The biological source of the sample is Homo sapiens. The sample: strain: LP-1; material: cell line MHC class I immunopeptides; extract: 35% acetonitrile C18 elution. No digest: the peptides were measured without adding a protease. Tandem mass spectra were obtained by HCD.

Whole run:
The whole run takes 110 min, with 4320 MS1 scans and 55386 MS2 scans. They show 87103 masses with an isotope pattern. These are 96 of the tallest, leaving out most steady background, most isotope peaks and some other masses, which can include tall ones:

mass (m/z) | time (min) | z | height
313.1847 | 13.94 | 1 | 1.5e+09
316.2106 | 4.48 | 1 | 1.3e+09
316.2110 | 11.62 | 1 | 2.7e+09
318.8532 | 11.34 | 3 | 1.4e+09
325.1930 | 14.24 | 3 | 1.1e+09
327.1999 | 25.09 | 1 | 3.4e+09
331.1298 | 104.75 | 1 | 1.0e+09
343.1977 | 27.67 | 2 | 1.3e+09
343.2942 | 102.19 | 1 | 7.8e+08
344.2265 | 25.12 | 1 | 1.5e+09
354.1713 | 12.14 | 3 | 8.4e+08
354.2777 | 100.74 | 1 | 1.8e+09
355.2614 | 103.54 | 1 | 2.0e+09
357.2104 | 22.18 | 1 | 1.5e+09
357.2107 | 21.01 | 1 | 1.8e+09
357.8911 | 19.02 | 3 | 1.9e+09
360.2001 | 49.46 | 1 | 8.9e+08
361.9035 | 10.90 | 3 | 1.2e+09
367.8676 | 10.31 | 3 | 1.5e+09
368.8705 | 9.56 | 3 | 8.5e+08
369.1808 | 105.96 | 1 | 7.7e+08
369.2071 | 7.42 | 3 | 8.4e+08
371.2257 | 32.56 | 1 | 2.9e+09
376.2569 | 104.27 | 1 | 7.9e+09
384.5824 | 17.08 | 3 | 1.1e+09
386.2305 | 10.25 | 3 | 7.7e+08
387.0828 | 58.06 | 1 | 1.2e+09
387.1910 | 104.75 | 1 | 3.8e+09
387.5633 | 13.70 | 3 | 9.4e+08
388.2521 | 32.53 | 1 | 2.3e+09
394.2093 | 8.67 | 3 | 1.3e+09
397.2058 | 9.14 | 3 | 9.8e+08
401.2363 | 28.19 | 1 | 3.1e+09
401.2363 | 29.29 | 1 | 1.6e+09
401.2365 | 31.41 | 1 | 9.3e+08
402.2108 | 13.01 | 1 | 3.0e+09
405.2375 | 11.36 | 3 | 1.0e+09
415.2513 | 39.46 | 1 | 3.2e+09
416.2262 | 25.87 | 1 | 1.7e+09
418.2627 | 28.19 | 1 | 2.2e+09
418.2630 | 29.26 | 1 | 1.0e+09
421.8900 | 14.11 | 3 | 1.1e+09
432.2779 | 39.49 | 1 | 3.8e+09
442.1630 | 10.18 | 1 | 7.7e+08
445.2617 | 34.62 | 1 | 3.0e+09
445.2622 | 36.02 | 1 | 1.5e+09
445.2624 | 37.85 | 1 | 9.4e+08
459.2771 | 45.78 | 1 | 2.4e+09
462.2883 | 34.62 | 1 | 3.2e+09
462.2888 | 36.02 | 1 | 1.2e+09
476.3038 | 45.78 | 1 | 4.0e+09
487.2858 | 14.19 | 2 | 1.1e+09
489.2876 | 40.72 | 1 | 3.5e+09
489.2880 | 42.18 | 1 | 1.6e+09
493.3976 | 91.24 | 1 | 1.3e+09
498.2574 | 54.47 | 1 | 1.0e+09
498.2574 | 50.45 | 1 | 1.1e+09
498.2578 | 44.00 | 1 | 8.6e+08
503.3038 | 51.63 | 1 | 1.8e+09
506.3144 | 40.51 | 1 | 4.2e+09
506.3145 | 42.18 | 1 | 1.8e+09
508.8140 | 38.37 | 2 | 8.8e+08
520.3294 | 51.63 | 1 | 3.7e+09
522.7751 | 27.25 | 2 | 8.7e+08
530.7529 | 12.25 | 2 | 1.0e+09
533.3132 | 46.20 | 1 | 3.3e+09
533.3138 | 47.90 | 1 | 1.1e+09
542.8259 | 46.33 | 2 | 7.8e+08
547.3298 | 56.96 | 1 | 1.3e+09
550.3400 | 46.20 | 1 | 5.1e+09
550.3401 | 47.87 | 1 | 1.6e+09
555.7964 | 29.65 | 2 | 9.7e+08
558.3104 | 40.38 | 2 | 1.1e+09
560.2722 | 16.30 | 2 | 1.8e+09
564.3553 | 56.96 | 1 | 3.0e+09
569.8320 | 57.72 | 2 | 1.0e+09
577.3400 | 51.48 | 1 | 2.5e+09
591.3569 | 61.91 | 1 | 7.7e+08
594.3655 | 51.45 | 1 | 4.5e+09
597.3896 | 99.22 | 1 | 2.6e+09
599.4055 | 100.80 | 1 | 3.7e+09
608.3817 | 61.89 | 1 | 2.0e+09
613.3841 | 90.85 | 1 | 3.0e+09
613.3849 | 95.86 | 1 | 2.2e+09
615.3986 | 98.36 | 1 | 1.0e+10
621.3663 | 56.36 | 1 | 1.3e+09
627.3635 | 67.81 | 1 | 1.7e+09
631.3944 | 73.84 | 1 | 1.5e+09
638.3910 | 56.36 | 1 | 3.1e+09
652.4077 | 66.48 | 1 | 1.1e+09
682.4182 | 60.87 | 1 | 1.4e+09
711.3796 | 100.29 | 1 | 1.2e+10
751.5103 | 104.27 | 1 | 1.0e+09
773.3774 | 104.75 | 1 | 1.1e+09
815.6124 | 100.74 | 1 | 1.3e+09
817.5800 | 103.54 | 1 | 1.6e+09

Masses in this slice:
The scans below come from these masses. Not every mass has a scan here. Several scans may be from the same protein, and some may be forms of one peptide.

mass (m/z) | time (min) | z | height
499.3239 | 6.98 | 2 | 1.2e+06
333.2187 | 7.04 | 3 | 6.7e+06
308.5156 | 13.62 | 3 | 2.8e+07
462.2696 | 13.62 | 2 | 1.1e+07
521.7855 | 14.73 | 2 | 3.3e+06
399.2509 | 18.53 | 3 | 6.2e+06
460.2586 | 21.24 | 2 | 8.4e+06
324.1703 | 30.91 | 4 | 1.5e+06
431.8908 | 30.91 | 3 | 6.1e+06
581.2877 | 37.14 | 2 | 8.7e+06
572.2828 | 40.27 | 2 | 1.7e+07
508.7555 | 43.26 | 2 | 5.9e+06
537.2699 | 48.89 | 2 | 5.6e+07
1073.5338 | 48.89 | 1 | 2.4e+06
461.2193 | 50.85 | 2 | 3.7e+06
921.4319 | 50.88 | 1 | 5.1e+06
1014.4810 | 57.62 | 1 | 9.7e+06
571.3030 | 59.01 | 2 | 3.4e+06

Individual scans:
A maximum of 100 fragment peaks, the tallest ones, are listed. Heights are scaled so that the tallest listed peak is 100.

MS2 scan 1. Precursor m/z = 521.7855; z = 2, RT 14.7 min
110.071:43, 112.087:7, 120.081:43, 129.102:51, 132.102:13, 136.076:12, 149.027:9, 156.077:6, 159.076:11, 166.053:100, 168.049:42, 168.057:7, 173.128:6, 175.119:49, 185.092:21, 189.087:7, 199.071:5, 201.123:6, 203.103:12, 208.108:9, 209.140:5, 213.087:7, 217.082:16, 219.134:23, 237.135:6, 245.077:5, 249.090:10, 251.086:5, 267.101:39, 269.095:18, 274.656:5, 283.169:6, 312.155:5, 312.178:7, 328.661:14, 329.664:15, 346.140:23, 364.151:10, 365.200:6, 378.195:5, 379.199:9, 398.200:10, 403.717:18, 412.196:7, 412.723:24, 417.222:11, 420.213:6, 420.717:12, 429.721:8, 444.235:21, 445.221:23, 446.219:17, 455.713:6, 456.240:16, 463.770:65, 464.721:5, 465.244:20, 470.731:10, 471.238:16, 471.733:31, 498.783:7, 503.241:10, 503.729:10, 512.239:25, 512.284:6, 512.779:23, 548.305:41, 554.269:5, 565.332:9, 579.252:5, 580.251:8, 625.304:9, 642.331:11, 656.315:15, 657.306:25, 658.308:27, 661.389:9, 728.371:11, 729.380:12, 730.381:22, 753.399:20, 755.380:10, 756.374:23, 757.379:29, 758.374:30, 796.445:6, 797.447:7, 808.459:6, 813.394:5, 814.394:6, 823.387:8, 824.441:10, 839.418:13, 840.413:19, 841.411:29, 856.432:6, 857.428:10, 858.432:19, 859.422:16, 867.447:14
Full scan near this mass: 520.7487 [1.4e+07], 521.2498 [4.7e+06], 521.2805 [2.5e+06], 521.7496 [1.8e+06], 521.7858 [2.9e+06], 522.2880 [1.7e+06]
Candidate: unidentified

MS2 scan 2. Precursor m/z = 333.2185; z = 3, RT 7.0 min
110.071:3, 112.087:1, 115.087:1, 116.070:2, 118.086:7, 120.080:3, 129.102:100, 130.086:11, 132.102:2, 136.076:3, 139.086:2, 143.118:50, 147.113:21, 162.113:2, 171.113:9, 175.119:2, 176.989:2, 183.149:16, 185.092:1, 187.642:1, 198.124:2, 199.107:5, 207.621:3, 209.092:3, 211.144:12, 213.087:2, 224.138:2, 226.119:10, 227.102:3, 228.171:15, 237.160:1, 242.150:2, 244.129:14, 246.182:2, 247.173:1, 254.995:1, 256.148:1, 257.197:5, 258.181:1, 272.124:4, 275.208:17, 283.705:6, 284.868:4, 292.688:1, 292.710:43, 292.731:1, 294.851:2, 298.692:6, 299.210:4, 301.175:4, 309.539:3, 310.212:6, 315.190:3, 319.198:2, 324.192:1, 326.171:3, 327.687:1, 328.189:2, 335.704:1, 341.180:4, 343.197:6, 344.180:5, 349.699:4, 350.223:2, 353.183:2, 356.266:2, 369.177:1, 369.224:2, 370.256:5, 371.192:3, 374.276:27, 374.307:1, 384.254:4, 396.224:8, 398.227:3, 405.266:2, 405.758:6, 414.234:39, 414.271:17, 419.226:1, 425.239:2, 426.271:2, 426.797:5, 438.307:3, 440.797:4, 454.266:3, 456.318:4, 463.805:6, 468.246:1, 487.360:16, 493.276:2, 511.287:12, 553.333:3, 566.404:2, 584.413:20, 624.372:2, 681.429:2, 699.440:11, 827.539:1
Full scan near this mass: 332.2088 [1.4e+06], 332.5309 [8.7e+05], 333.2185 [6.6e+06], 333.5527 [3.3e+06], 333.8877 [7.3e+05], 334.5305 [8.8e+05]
Candidate: AVKDPLVKK (confidence 0.99)
From: Integrator complex subunit 12 (INTS12, Q96CB8)
Peak labels: 129.102 is y1-H2O, 143.118 is a2, 292.710 is y5++, 414.234 is b4, 374.276 is y3, 147.113 is y1, 584.413 is y5, 414.271 is y7++, 275.208 is y2, 487.360 is y4, 183.149 is int PL-CO, 228.171 is int VK, 244.129 is int KD, 511.287 is b5, 211.144 is int PL, 699.440 is y6, 130.086 is y1-NH3, 171.113 is b2, 396.224 is b4-H2O, 463.805 is y8++, 343.197 is int VKD, 310.212 is int PLV, 405.758 is y7-NH3++, 257.197 is y2-H2O, 199.107 is b4-NH3++, 341.180 is int KDP, 299.210 is b3, 438.307 is int PLVK, 326.171 is int DPL, 207.621 is b4++, 454.266 is int KDPL, 309.539 is y8+++, 356.266 is y3-H2O, 350.223 is y6++, 425.239 is int DPLV, 624.372 is b6, 493.276 is b5-H2O, 426.271 is b8++, 681.429 is y6-H2O, 213.087 is int DP, 405.266 is y7-H2O++, 187.642 is y3++, 256.148 is b5++, 258.181 is y2-NH3, 185.092 is int DP-CO, 827.539 is y7

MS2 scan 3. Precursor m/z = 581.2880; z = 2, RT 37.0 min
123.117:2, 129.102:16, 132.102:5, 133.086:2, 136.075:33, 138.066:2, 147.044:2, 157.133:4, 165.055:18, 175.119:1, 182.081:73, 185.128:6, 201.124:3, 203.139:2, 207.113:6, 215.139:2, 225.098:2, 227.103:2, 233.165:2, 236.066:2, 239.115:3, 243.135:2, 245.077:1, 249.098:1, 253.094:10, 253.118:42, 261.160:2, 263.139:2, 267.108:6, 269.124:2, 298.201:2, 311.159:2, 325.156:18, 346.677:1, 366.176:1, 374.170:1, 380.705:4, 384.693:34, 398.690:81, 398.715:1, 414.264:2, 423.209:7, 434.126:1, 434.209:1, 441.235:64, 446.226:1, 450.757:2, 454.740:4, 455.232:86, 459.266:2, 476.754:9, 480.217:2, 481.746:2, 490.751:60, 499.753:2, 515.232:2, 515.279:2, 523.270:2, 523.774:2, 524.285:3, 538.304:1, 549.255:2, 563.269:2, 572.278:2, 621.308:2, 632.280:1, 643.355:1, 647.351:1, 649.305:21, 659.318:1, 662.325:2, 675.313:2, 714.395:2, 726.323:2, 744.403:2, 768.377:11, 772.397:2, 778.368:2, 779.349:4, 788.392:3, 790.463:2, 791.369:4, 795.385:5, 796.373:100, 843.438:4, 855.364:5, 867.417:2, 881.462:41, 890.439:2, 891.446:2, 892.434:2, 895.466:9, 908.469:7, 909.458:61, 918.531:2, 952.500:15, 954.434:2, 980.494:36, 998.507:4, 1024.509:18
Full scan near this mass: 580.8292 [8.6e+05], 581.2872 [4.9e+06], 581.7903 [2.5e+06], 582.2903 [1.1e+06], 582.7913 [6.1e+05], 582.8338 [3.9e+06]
Candidate: HERPEFIAY (confidence 0.99)
From: Cytochrome c oxidase subunit 6A1, mitochondrial (COX6A1, P12074)
Peak labels: 796.373 is b6, 455.232 is b7++, 398.690 is b6++, 182.081 is y1, 909.458 is b7, 490.751 is b8++, 253.118 is y2, 881.462 is a7, 980.494 is b8, 136.075 is imm Y, 649.305 is b5, 1024.509 is y8, 325.156 is b5++, 952.500 is a8, 768.377 is a6, 895.466 is y7, 423.209 is b3, 267.108 is b2, 185.128 is int IA, 779.349 is b6-NH3, 157.133 is int IA-CO, 239.115 is a2, 572.278 is precursor-H2O++, 621.308 is a5, 261.160 is int FI, 892.434 is b7-NH3, 233.165 is int FI-CO, 891.446 is b7-H2O, 481.746 is b8-H2O++, 778.368 is b6-H2O, 227.103 is int PE, 632.280 is b5-NH3, 249.098 is b2-H2O, 374.170 is int PEF, 446.226 is b7-H2O++

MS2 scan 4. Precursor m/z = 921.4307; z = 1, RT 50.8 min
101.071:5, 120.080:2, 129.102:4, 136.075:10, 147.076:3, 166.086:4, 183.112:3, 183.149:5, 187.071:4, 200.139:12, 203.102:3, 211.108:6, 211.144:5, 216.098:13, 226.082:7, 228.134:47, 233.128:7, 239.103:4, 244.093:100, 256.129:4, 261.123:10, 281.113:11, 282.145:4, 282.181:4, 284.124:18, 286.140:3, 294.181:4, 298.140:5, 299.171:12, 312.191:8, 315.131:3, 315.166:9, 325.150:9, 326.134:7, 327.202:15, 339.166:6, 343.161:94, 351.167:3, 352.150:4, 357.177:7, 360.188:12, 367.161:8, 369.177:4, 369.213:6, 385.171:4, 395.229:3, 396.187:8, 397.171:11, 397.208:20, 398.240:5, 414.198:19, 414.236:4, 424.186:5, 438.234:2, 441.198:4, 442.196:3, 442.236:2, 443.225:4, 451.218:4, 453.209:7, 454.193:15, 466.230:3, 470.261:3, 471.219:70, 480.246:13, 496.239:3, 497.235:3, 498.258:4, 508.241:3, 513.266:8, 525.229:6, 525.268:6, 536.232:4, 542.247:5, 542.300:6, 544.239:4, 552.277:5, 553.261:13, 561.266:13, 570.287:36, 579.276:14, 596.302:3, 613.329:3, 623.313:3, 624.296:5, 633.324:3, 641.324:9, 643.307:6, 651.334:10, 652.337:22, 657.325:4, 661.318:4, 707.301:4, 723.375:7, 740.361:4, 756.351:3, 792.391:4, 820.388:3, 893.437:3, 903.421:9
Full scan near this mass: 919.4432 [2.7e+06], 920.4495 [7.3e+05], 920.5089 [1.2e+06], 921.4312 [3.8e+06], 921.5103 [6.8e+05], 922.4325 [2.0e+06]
Candidate: NEVQVADF (confidence 0.99)
From: GDNF-inducible zinc finger protein 1 (GZF1, Q9H116)
Peak labels: 244.093 is b2, 343.161 is b3, 471.219 is b4, 228.134 is int VQ, 570.287 is b5, 414.198 is int QVAD, 454.193 is b4-NH3, 327.202 is int VQV, 579.276 is y5, 561.266 is y5-H2O, 216.098 is a2, 553.261 is b5-NH3, 200.139 is int VQ-CO, 299.171 is int QVA, 281.113 is y2, 315.166 is a3, 641.324 is b6, 903.421 is precursor-H2O, 453.209 is b4-H2O, 357.177 is int EVQ, 339.166 is int EVQ-H2O, 101.071 is imm Q, 552.277 is b5-H2O, 398.240 is int VQVA, 624.296 is b6-NH3, 661.318 is y6-NH3, 451.218 is y4, 443.225 is a4, 166.086 is y1, 352.150 is y3, 187.071 is int AD, 286.140 is int VAD, 756.351 is b7, 613.329 is a6, 623.313 is b6-H2O, 120.080 is imm F

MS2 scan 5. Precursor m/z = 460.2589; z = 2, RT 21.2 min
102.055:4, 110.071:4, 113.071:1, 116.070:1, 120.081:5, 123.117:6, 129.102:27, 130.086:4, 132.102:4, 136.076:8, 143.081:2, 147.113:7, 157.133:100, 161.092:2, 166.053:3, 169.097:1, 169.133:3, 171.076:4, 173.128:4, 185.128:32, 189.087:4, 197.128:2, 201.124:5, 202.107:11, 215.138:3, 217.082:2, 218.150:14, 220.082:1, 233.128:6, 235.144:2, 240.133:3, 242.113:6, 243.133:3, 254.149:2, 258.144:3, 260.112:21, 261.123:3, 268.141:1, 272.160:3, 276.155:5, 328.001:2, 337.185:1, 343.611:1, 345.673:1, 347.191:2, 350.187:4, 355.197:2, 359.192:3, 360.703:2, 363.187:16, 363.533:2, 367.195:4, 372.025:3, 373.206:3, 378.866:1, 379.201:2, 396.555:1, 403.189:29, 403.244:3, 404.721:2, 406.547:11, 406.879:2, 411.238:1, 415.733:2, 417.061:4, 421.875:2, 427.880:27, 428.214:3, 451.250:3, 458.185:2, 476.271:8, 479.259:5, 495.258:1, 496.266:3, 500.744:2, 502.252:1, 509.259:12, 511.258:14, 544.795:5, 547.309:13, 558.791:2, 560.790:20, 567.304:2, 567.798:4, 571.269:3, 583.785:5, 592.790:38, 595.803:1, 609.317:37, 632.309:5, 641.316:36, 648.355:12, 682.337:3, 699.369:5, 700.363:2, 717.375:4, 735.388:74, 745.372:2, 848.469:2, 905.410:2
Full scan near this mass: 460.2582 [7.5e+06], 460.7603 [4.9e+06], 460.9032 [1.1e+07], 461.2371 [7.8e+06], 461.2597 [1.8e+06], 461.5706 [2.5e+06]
Candidate: ALSTALSEK (confidence 0.99)
From: Prelamin-A/C (LMNA, P02545)
Peak labels: 157.133 is a2, 735.388 is y7, 185.128 is b2, 129.102 is y1-H2O, 363.187 is y3, 547.309 is y5, 648.355 is y6, 476.271 is y4, 147.113 is y1, 276.155 is y2, 102.055 is imm E, 130.086 is y1-NH3, 717.375 is y7-H2O, 272.160 is b3, 258.144 is y2-H2O, 373.206 is b4, 451.250 is precursor-H2O++, 359.192 is y7-H2O++, 848.469 is y8, 254.149 is b3-H2O, 355.197 is b4-H2O, 415.733 is y8-H2O++

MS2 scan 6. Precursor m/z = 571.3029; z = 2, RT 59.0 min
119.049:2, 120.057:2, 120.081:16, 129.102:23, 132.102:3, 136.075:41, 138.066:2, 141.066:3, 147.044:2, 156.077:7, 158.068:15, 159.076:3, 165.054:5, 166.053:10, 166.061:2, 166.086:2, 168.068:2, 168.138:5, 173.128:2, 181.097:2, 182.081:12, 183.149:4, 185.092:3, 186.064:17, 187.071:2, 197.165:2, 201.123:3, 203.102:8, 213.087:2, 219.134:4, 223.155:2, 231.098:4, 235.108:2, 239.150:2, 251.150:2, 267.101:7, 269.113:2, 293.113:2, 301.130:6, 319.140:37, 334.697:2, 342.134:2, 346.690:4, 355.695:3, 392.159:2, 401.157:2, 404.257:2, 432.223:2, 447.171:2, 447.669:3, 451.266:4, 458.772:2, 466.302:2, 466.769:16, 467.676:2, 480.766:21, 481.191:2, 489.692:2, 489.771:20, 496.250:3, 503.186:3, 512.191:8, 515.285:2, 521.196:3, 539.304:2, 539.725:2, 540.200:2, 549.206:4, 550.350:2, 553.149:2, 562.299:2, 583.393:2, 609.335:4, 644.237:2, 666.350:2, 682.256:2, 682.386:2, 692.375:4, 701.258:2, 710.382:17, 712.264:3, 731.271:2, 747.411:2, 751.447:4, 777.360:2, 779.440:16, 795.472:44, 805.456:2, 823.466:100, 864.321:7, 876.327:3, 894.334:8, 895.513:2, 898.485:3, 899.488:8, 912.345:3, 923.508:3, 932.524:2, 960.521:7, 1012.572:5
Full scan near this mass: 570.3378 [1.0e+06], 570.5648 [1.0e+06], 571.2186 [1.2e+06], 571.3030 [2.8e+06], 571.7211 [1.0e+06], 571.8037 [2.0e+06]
Candidate: (pyro)-QEVRLTIHY (confidence 0.99)
From: Beta-2-syntrophin (SNTB2, Q13425)
Peak labels: 823.466 is b7, 795.472 is a7, 136.075 is imm Y, 319.140 is y2, 480.766 is b8++, 710.382 is b6, 182.081 is y1, 960.521 is b8, 301.130 is y2-H2O, 346.690 is b6-H2O++, 451.266 is y7++, 692.375 is b6-H2O, 609.335 is b5, 355.695 is b6++, 496.250 is b4, 432.223 is y3, 682.386 is a6, 932.524 is a8, 562.299 is precursor-H2O++, 805.456 is b7-H2O, 223.155 is int IH-CO, 251.150 is int IH, 213.087 is a2

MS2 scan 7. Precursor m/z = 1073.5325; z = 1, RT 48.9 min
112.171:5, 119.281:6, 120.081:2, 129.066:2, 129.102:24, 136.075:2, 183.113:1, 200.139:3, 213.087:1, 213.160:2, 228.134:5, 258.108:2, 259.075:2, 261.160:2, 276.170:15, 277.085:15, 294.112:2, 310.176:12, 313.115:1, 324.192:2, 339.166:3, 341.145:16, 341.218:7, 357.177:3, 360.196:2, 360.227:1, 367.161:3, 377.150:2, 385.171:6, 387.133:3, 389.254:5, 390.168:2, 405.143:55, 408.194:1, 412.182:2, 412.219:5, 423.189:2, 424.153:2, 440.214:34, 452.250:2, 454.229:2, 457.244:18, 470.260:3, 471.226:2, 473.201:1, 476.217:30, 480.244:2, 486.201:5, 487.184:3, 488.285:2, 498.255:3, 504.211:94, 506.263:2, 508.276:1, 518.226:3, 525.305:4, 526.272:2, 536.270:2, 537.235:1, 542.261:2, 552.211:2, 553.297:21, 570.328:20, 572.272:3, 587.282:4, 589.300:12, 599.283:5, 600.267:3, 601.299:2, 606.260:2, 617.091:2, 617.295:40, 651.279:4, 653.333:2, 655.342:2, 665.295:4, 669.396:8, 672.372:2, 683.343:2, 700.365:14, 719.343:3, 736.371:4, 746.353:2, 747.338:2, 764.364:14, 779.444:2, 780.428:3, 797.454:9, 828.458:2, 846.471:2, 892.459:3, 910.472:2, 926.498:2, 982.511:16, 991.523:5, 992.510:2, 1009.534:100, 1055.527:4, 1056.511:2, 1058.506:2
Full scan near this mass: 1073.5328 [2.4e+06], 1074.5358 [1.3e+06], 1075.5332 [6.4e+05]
Candidate: M(ox)EQVIFKY (confidence 0.99)
From: Actin-related protein 3 (ACTR3, P61158)
Peak labels: 1009.534 is precursor-CH4SO, 504.211 is b4, 405.143 is b3, 617.295 is b5, 440.214 is b4-CH4SO, 476.217 is a4, 553.297 is y4-NH3, 570.328 is y4, 457.244 is y3, 341.145 is b3-CH4SO, 277.085 is b2, 276.170 is int FK, 764.364 is b6, 700.365 is b6-CH4SO, 589.300 is a5, 310.176 is y2, 797.454 is y6, 669.396 is y5, 341.218 is int QVI, 599.283 is b5-H2O, 228.134 is int QV, 486.201 is b4-H2O, 389.254 is int IFK, 1055.527 is precursor-H2O, 736.371 is a6, 357.177 is int EQV, 892.459 is b7, 200.139 is int QV-CO, 470.260 is int EQVI, 600.267 is b5-NH3, 780.428 is y6-NH3, 339.166 is int EQV-H2O, 487.184 is b4-NH3, 746.353 is b6-H2O, 261.160 is int IF, 120.081 is imm F, 926.498 is y7, 747.338 is b6-NH3, 377.150 is a3, 213.160 is int VI, 136.075 is imm Y, 258.108 is int EQ, 488.285 is int QVIF, 828.458 is b7-CH4SO, 1056.511 is precursor-NH3, 360.227 is int VIF, 213.087 is b2-CH4SO

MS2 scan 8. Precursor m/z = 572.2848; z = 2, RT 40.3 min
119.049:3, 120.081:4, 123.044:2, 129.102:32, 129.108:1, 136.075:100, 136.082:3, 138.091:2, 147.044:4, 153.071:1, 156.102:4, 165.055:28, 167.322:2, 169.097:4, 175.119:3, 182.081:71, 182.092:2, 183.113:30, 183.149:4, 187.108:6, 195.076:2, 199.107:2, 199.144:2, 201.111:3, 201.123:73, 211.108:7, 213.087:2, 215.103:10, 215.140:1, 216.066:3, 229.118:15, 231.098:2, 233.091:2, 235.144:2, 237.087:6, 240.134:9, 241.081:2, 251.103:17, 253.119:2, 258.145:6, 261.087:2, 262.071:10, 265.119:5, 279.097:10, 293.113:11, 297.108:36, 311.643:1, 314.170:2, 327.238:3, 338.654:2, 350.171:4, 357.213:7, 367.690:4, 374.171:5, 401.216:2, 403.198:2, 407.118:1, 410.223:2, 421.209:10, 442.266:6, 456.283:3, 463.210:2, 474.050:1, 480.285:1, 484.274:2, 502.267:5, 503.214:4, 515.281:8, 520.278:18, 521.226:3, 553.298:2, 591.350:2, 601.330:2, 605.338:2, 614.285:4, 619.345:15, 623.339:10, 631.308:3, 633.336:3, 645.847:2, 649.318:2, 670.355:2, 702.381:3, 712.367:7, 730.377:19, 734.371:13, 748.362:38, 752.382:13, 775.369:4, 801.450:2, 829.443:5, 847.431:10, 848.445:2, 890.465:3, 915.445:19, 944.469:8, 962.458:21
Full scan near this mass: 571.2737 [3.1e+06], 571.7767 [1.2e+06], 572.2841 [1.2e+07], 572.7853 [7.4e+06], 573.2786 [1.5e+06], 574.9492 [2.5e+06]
Candidate: EVYEKVVDY (confidence 0.99)
From: Zinc finger protein 292 (ZNF292, O60281)
Peak labels: 136.075 is imm Y, 201.123 is a2, 182.081 is y1, 297.108 is y2, 915.445 is y7, 730.377 is b6-H2O, 520.278 is int VYEK, 229.118 is b2, 734.371 is y6-H2O, 752.382 is y6, 293.113 is int YE, 623.339 is y5, 421.209 is int YEK, 279.097 is y2-H2O, 215.103 is int VD, 240.134 is int EK-H2O, 944.469 is b8-H2O, 211.108 is b2-H2O, 357.213 is int EKV, 258.145 is int EK, 187.108 is int VD-CO, 442.266 is int KVVD, 265.119 is int YE-CO, 829.443 is b7-H2O, 374.171 is b3-H2O, 503.214 is b4-H2O, 367.690 is y6-H2O++, 631.308 is b5-H2O, 327.238 is int KVV, 521.226 is b4, 456.283 is int EKVV, 403.198 is int YEK-H2O, 649.318 is b5, 199.144 is int VV, 314.170 is int VVD

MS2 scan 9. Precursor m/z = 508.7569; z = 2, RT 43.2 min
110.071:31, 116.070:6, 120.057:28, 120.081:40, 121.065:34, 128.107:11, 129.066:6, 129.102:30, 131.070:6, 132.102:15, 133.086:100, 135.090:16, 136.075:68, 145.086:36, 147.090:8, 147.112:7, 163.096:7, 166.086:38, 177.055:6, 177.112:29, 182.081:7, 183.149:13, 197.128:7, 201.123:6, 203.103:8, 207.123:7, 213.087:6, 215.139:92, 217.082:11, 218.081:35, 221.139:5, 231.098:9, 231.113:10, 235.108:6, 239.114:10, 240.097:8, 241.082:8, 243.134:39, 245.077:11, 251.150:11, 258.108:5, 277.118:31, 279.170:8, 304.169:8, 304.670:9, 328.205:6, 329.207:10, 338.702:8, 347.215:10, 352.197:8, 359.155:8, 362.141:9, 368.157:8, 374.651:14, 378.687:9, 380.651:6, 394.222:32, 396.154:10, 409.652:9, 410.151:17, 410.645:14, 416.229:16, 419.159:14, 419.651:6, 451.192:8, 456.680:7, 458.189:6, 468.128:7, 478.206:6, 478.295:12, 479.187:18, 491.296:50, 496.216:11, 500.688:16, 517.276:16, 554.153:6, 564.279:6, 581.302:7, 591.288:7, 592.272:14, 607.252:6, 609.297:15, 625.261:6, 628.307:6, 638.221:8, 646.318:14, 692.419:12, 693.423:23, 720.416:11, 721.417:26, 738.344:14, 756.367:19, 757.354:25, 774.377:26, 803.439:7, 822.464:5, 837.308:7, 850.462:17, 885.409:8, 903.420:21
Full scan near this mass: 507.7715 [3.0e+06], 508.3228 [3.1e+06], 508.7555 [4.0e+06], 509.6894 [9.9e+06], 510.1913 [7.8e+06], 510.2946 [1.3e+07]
Candidate: LEQETHLF (confidence 0.99)
From: RAD50-interacting protein 1 (RINT1, Q6NUQ1)
Peak labels: 215.139 is a2, 120.081 is imm F, 243.134 is b2, 166.086 is y1, 110.071 is imm H, 774.377 is y6, 757.354 is y6-NH3, 903.420 is y7, 756.367 is y6-H2O, 517.276 is y4, 416.229 is y3, 646.318 is y5, 738.344 is b6, 496.216 is int QETH, 378.687 is y6-H2O++, 885.409 is y7-H2O, 352.197 is int THL, 368.157 is int ETH, 359.155 is int QET, 279.170 is y2, 628.307 is y5-H2O

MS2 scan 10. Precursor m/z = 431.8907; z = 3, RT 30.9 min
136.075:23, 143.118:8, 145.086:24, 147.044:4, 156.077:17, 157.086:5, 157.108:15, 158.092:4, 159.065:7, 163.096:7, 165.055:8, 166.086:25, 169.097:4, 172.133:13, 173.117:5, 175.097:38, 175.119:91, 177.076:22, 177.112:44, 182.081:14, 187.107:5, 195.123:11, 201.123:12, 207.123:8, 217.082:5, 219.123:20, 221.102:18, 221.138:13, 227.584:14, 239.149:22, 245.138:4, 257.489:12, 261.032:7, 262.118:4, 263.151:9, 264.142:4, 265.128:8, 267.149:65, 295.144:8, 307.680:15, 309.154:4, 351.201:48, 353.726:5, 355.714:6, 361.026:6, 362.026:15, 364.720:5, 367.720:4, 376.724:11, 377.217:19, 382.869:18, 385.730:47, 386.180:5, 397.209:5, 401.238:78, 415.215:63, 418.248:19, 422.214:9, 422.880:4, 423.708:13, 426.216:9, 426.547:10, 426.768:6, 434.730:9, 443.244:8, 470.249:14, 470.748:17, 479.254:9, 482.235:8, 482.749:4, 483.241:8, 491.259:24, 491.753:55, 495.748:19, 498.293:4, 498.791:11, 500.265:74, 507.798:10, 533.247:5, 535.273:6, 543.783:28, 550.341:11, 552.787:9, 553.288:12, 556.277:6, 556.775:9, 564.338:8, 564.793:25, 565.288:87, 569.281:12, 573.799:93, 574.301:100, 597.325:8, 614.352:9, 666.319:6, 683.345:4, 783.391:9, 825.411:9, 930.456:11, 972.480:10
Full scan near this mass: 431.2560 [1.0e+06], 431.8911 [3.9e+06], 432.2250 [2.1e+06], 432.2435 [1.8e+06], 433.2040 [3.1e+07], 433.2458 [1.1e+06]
Candidate: FFNDRPWRR (confidence 0.99)
From: Laminin subunit gamma-1 (LAMC1, P11047)
Peak labels: 574.301 is y8++ isotope, 573.799 is y8++, 175.119 is y1, 565.288 is y8-NH3++, 500.265 is y7++, 267.149 is a2, 491.753 is y7-NH3++, 385.730 is y5++, 564.793 is y8-H2O++, 491.259 is y7-H2O++, 377.217 is y5-NH3++, 382.869 is y8+++, 307.680 is y4++, 157.108 is y1-H2O, 426.547 is precursor-NH3+++ isotope, 614.352 is y4, 426.216 is precursor-NH3+++, 434.730 is y6-NH3++, 295.144 is b2, 597.325 is y4-NH3, 443.244 is y6++, 533.247 is int FNDR, 386.180 is int NDR, 158.092 is y1-NH3

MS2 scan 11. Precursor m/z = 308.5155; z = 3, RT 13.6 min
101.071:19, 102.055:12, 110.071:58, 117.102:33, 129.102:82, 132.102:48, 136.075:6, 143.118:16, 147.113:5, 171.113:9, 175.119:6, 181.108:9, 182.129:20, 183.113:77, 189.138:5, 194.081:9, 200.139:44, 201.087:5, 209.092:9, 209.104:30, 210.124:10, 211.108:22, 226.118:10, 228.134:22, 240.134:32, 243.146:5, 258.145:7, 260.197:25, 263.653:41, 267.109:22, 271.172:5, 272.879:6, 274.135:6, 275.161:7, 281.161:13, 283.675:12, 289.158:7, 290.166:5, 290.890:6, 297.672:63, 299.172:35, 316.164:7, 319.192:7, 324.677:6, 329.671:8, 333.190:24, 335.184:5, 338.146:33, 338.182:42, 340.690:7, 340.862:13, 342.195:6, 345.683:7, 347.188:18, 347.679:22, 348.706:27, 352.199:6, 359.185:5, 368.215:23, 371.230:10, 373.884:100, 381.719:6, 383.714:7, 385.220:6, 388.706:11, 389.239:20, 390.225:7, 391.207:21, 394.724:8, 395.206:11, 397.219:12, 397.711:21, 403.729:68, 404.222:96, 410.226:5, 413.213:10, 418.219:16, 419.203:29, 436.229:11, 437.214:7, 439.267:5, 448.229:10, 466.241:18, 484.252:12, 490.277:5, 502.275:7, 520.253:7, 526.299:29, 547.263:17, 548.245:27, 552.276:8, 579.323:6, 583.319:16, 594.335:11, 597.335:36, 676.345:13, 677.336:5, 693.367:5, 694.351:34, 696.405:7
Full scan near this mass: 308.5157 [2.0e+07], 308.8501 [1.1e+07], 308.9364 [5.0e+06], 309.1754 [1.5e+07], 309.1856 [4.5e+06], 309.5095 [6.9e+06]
Candidate: VQVAHEKL (confidence 0.99)
From: Zinc finger protein 292 (ZNF292, O60281)
Peak labels: 404.222 is y7-NH3++, 403.729 is y7-H2O++, 110.071 is imm H, 132.102 is y1, 200.139 is a2, 263.653 is y4++, 597.335 is y5, 299.172 is y5++, 338.146 is int AHE, 526.299 is y4, 348.706 is y6++, 260.197 is y2, 228.134 is b2, 211.108 is b2-NH3, 389.239 is y3, 101.071 is imm Q, 466.241 is int AHEK, 102.055 is imm E, 436.229 is int QVAH, 395.206 is int HEK, 210.124 is b2-H2O, 371.230 is y3-H2O, 696.405 is y6, 437.214 is int VAHE, 579.323 is y5-H2O, 290.166 is y5-H2O++

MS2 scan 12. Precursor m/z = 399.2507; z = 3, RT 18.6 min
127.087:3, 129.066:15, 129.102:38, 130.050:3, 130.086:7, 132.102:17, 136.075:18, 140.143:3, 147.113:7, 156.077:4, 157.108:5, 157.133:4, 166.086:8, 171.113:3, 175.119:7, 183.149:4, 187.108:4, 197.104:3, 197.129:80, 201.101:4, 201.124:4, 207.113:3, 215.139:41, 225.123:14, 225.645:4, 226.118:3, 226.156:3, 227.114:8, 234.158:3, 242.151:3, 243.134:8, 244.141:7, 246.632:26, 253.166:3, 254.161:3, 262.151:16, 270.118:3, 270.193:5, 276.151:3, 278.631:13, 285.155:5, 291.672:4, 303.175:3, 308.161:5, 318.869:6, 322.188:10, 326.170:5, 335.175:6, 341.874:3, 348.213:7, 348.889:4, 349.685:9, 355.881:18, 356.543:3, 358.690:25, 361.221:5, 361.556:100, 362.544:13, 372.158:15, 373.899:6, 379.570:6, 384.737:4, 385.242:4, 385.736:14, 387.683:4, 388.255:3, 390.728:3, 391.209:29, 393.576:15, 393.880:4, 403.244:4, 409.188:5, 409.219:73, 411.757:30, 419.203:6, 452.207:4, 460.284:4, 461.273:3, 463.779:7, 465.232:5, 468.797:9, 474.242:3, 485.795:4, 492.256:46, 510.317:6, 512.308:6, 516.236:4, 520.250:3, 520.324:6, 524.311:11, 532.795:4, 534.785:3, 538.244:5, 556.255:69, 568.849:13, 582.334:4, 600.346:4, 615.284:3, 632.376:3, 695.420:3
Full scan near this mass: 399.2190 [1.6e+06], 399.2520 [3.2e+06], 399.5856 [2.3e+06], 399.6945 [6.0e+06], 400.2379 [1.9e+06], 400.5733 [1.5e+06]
Candidate: RLLGRSRPQL (confidence 0.90)
From: Cytochrome c oxidase subunit 6A1, mitochondrial (COX6A1, P12074)
Peak labels: 411.757 is b7-NH3++, 132.102 is y1, 393.576 is precursor-NH3+++, 524.311 is b9-NH3++, 468.797 is b8++, 243.134 is y2-NH3, 463.779 is y8++, 520.324 is y9++, 270.193 is b2, 460.284 is b8-NH3++, 582.334 is y5-H2O, 600.346 is y5, 291.672 is y5-H2O++, 242.151 is y2-H2O, 253.166 is b2-NH3, 127.087 is b2-NH3++

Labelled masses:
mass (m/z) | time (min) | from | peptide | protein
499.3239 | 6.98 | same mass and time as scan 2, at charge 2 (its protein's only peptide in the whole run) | AVKDPLVKK | INTS12 (rests on one peptide)
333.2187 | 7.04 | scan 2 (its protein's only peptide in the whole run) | AVKDPLVKK | INTS12 (rests on one peptide)
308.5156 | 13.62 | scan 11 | VQVAHEKL | ZNF292
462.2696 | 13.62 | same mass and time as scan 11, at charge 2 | VQVAHEKL | ZNF292
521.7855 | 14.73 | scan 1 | unassigned | -
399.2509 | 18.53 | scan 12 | RLLGRSRPQL | COX6A1
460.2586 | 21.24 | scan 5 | ALSTALSEK | LMNA
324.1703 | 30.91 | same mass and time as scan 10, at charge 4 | FFNDRPWRR | LAMC1
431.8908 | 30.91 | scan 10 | FFNDRPWRR | LAMC1
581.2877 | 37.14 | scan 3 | HERPEFIAY | COX6A1
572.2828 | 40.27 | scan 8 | EVYEKVVDY | ZNF292
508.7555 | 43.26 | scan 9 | LEQETHLF | RINT1
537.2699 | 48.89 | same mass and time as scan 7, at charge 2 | M(ox)EQVIFKY | ACTR3
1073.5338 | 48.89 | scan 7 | M(ox)EQVIFKY | ACTR3
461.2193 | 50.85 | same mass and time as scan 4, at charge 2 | NEVQVADF | GZF1
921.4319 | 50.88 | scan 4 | NEVQVADF | GZF1
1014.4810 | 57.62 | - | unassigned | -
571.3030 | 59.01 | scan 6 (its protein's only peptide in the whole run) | (pyro)-QEVRLTIHY | SNTB2 (rests on one peptide)

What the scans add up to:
- Scans 3 and 12: 2 peptides of Cytochrome c oxidase subunit 6A1, mitochondrial (COX6A1, P12074). These scans cover residues 11-20 and 66-74 of its 109 residues.
- Scans 8 and 11: 2 peptides of Zinc finger protein 292 (ZNF292, O60281). These scans cover residues 133-140 and 477-485 of its 2723 residues.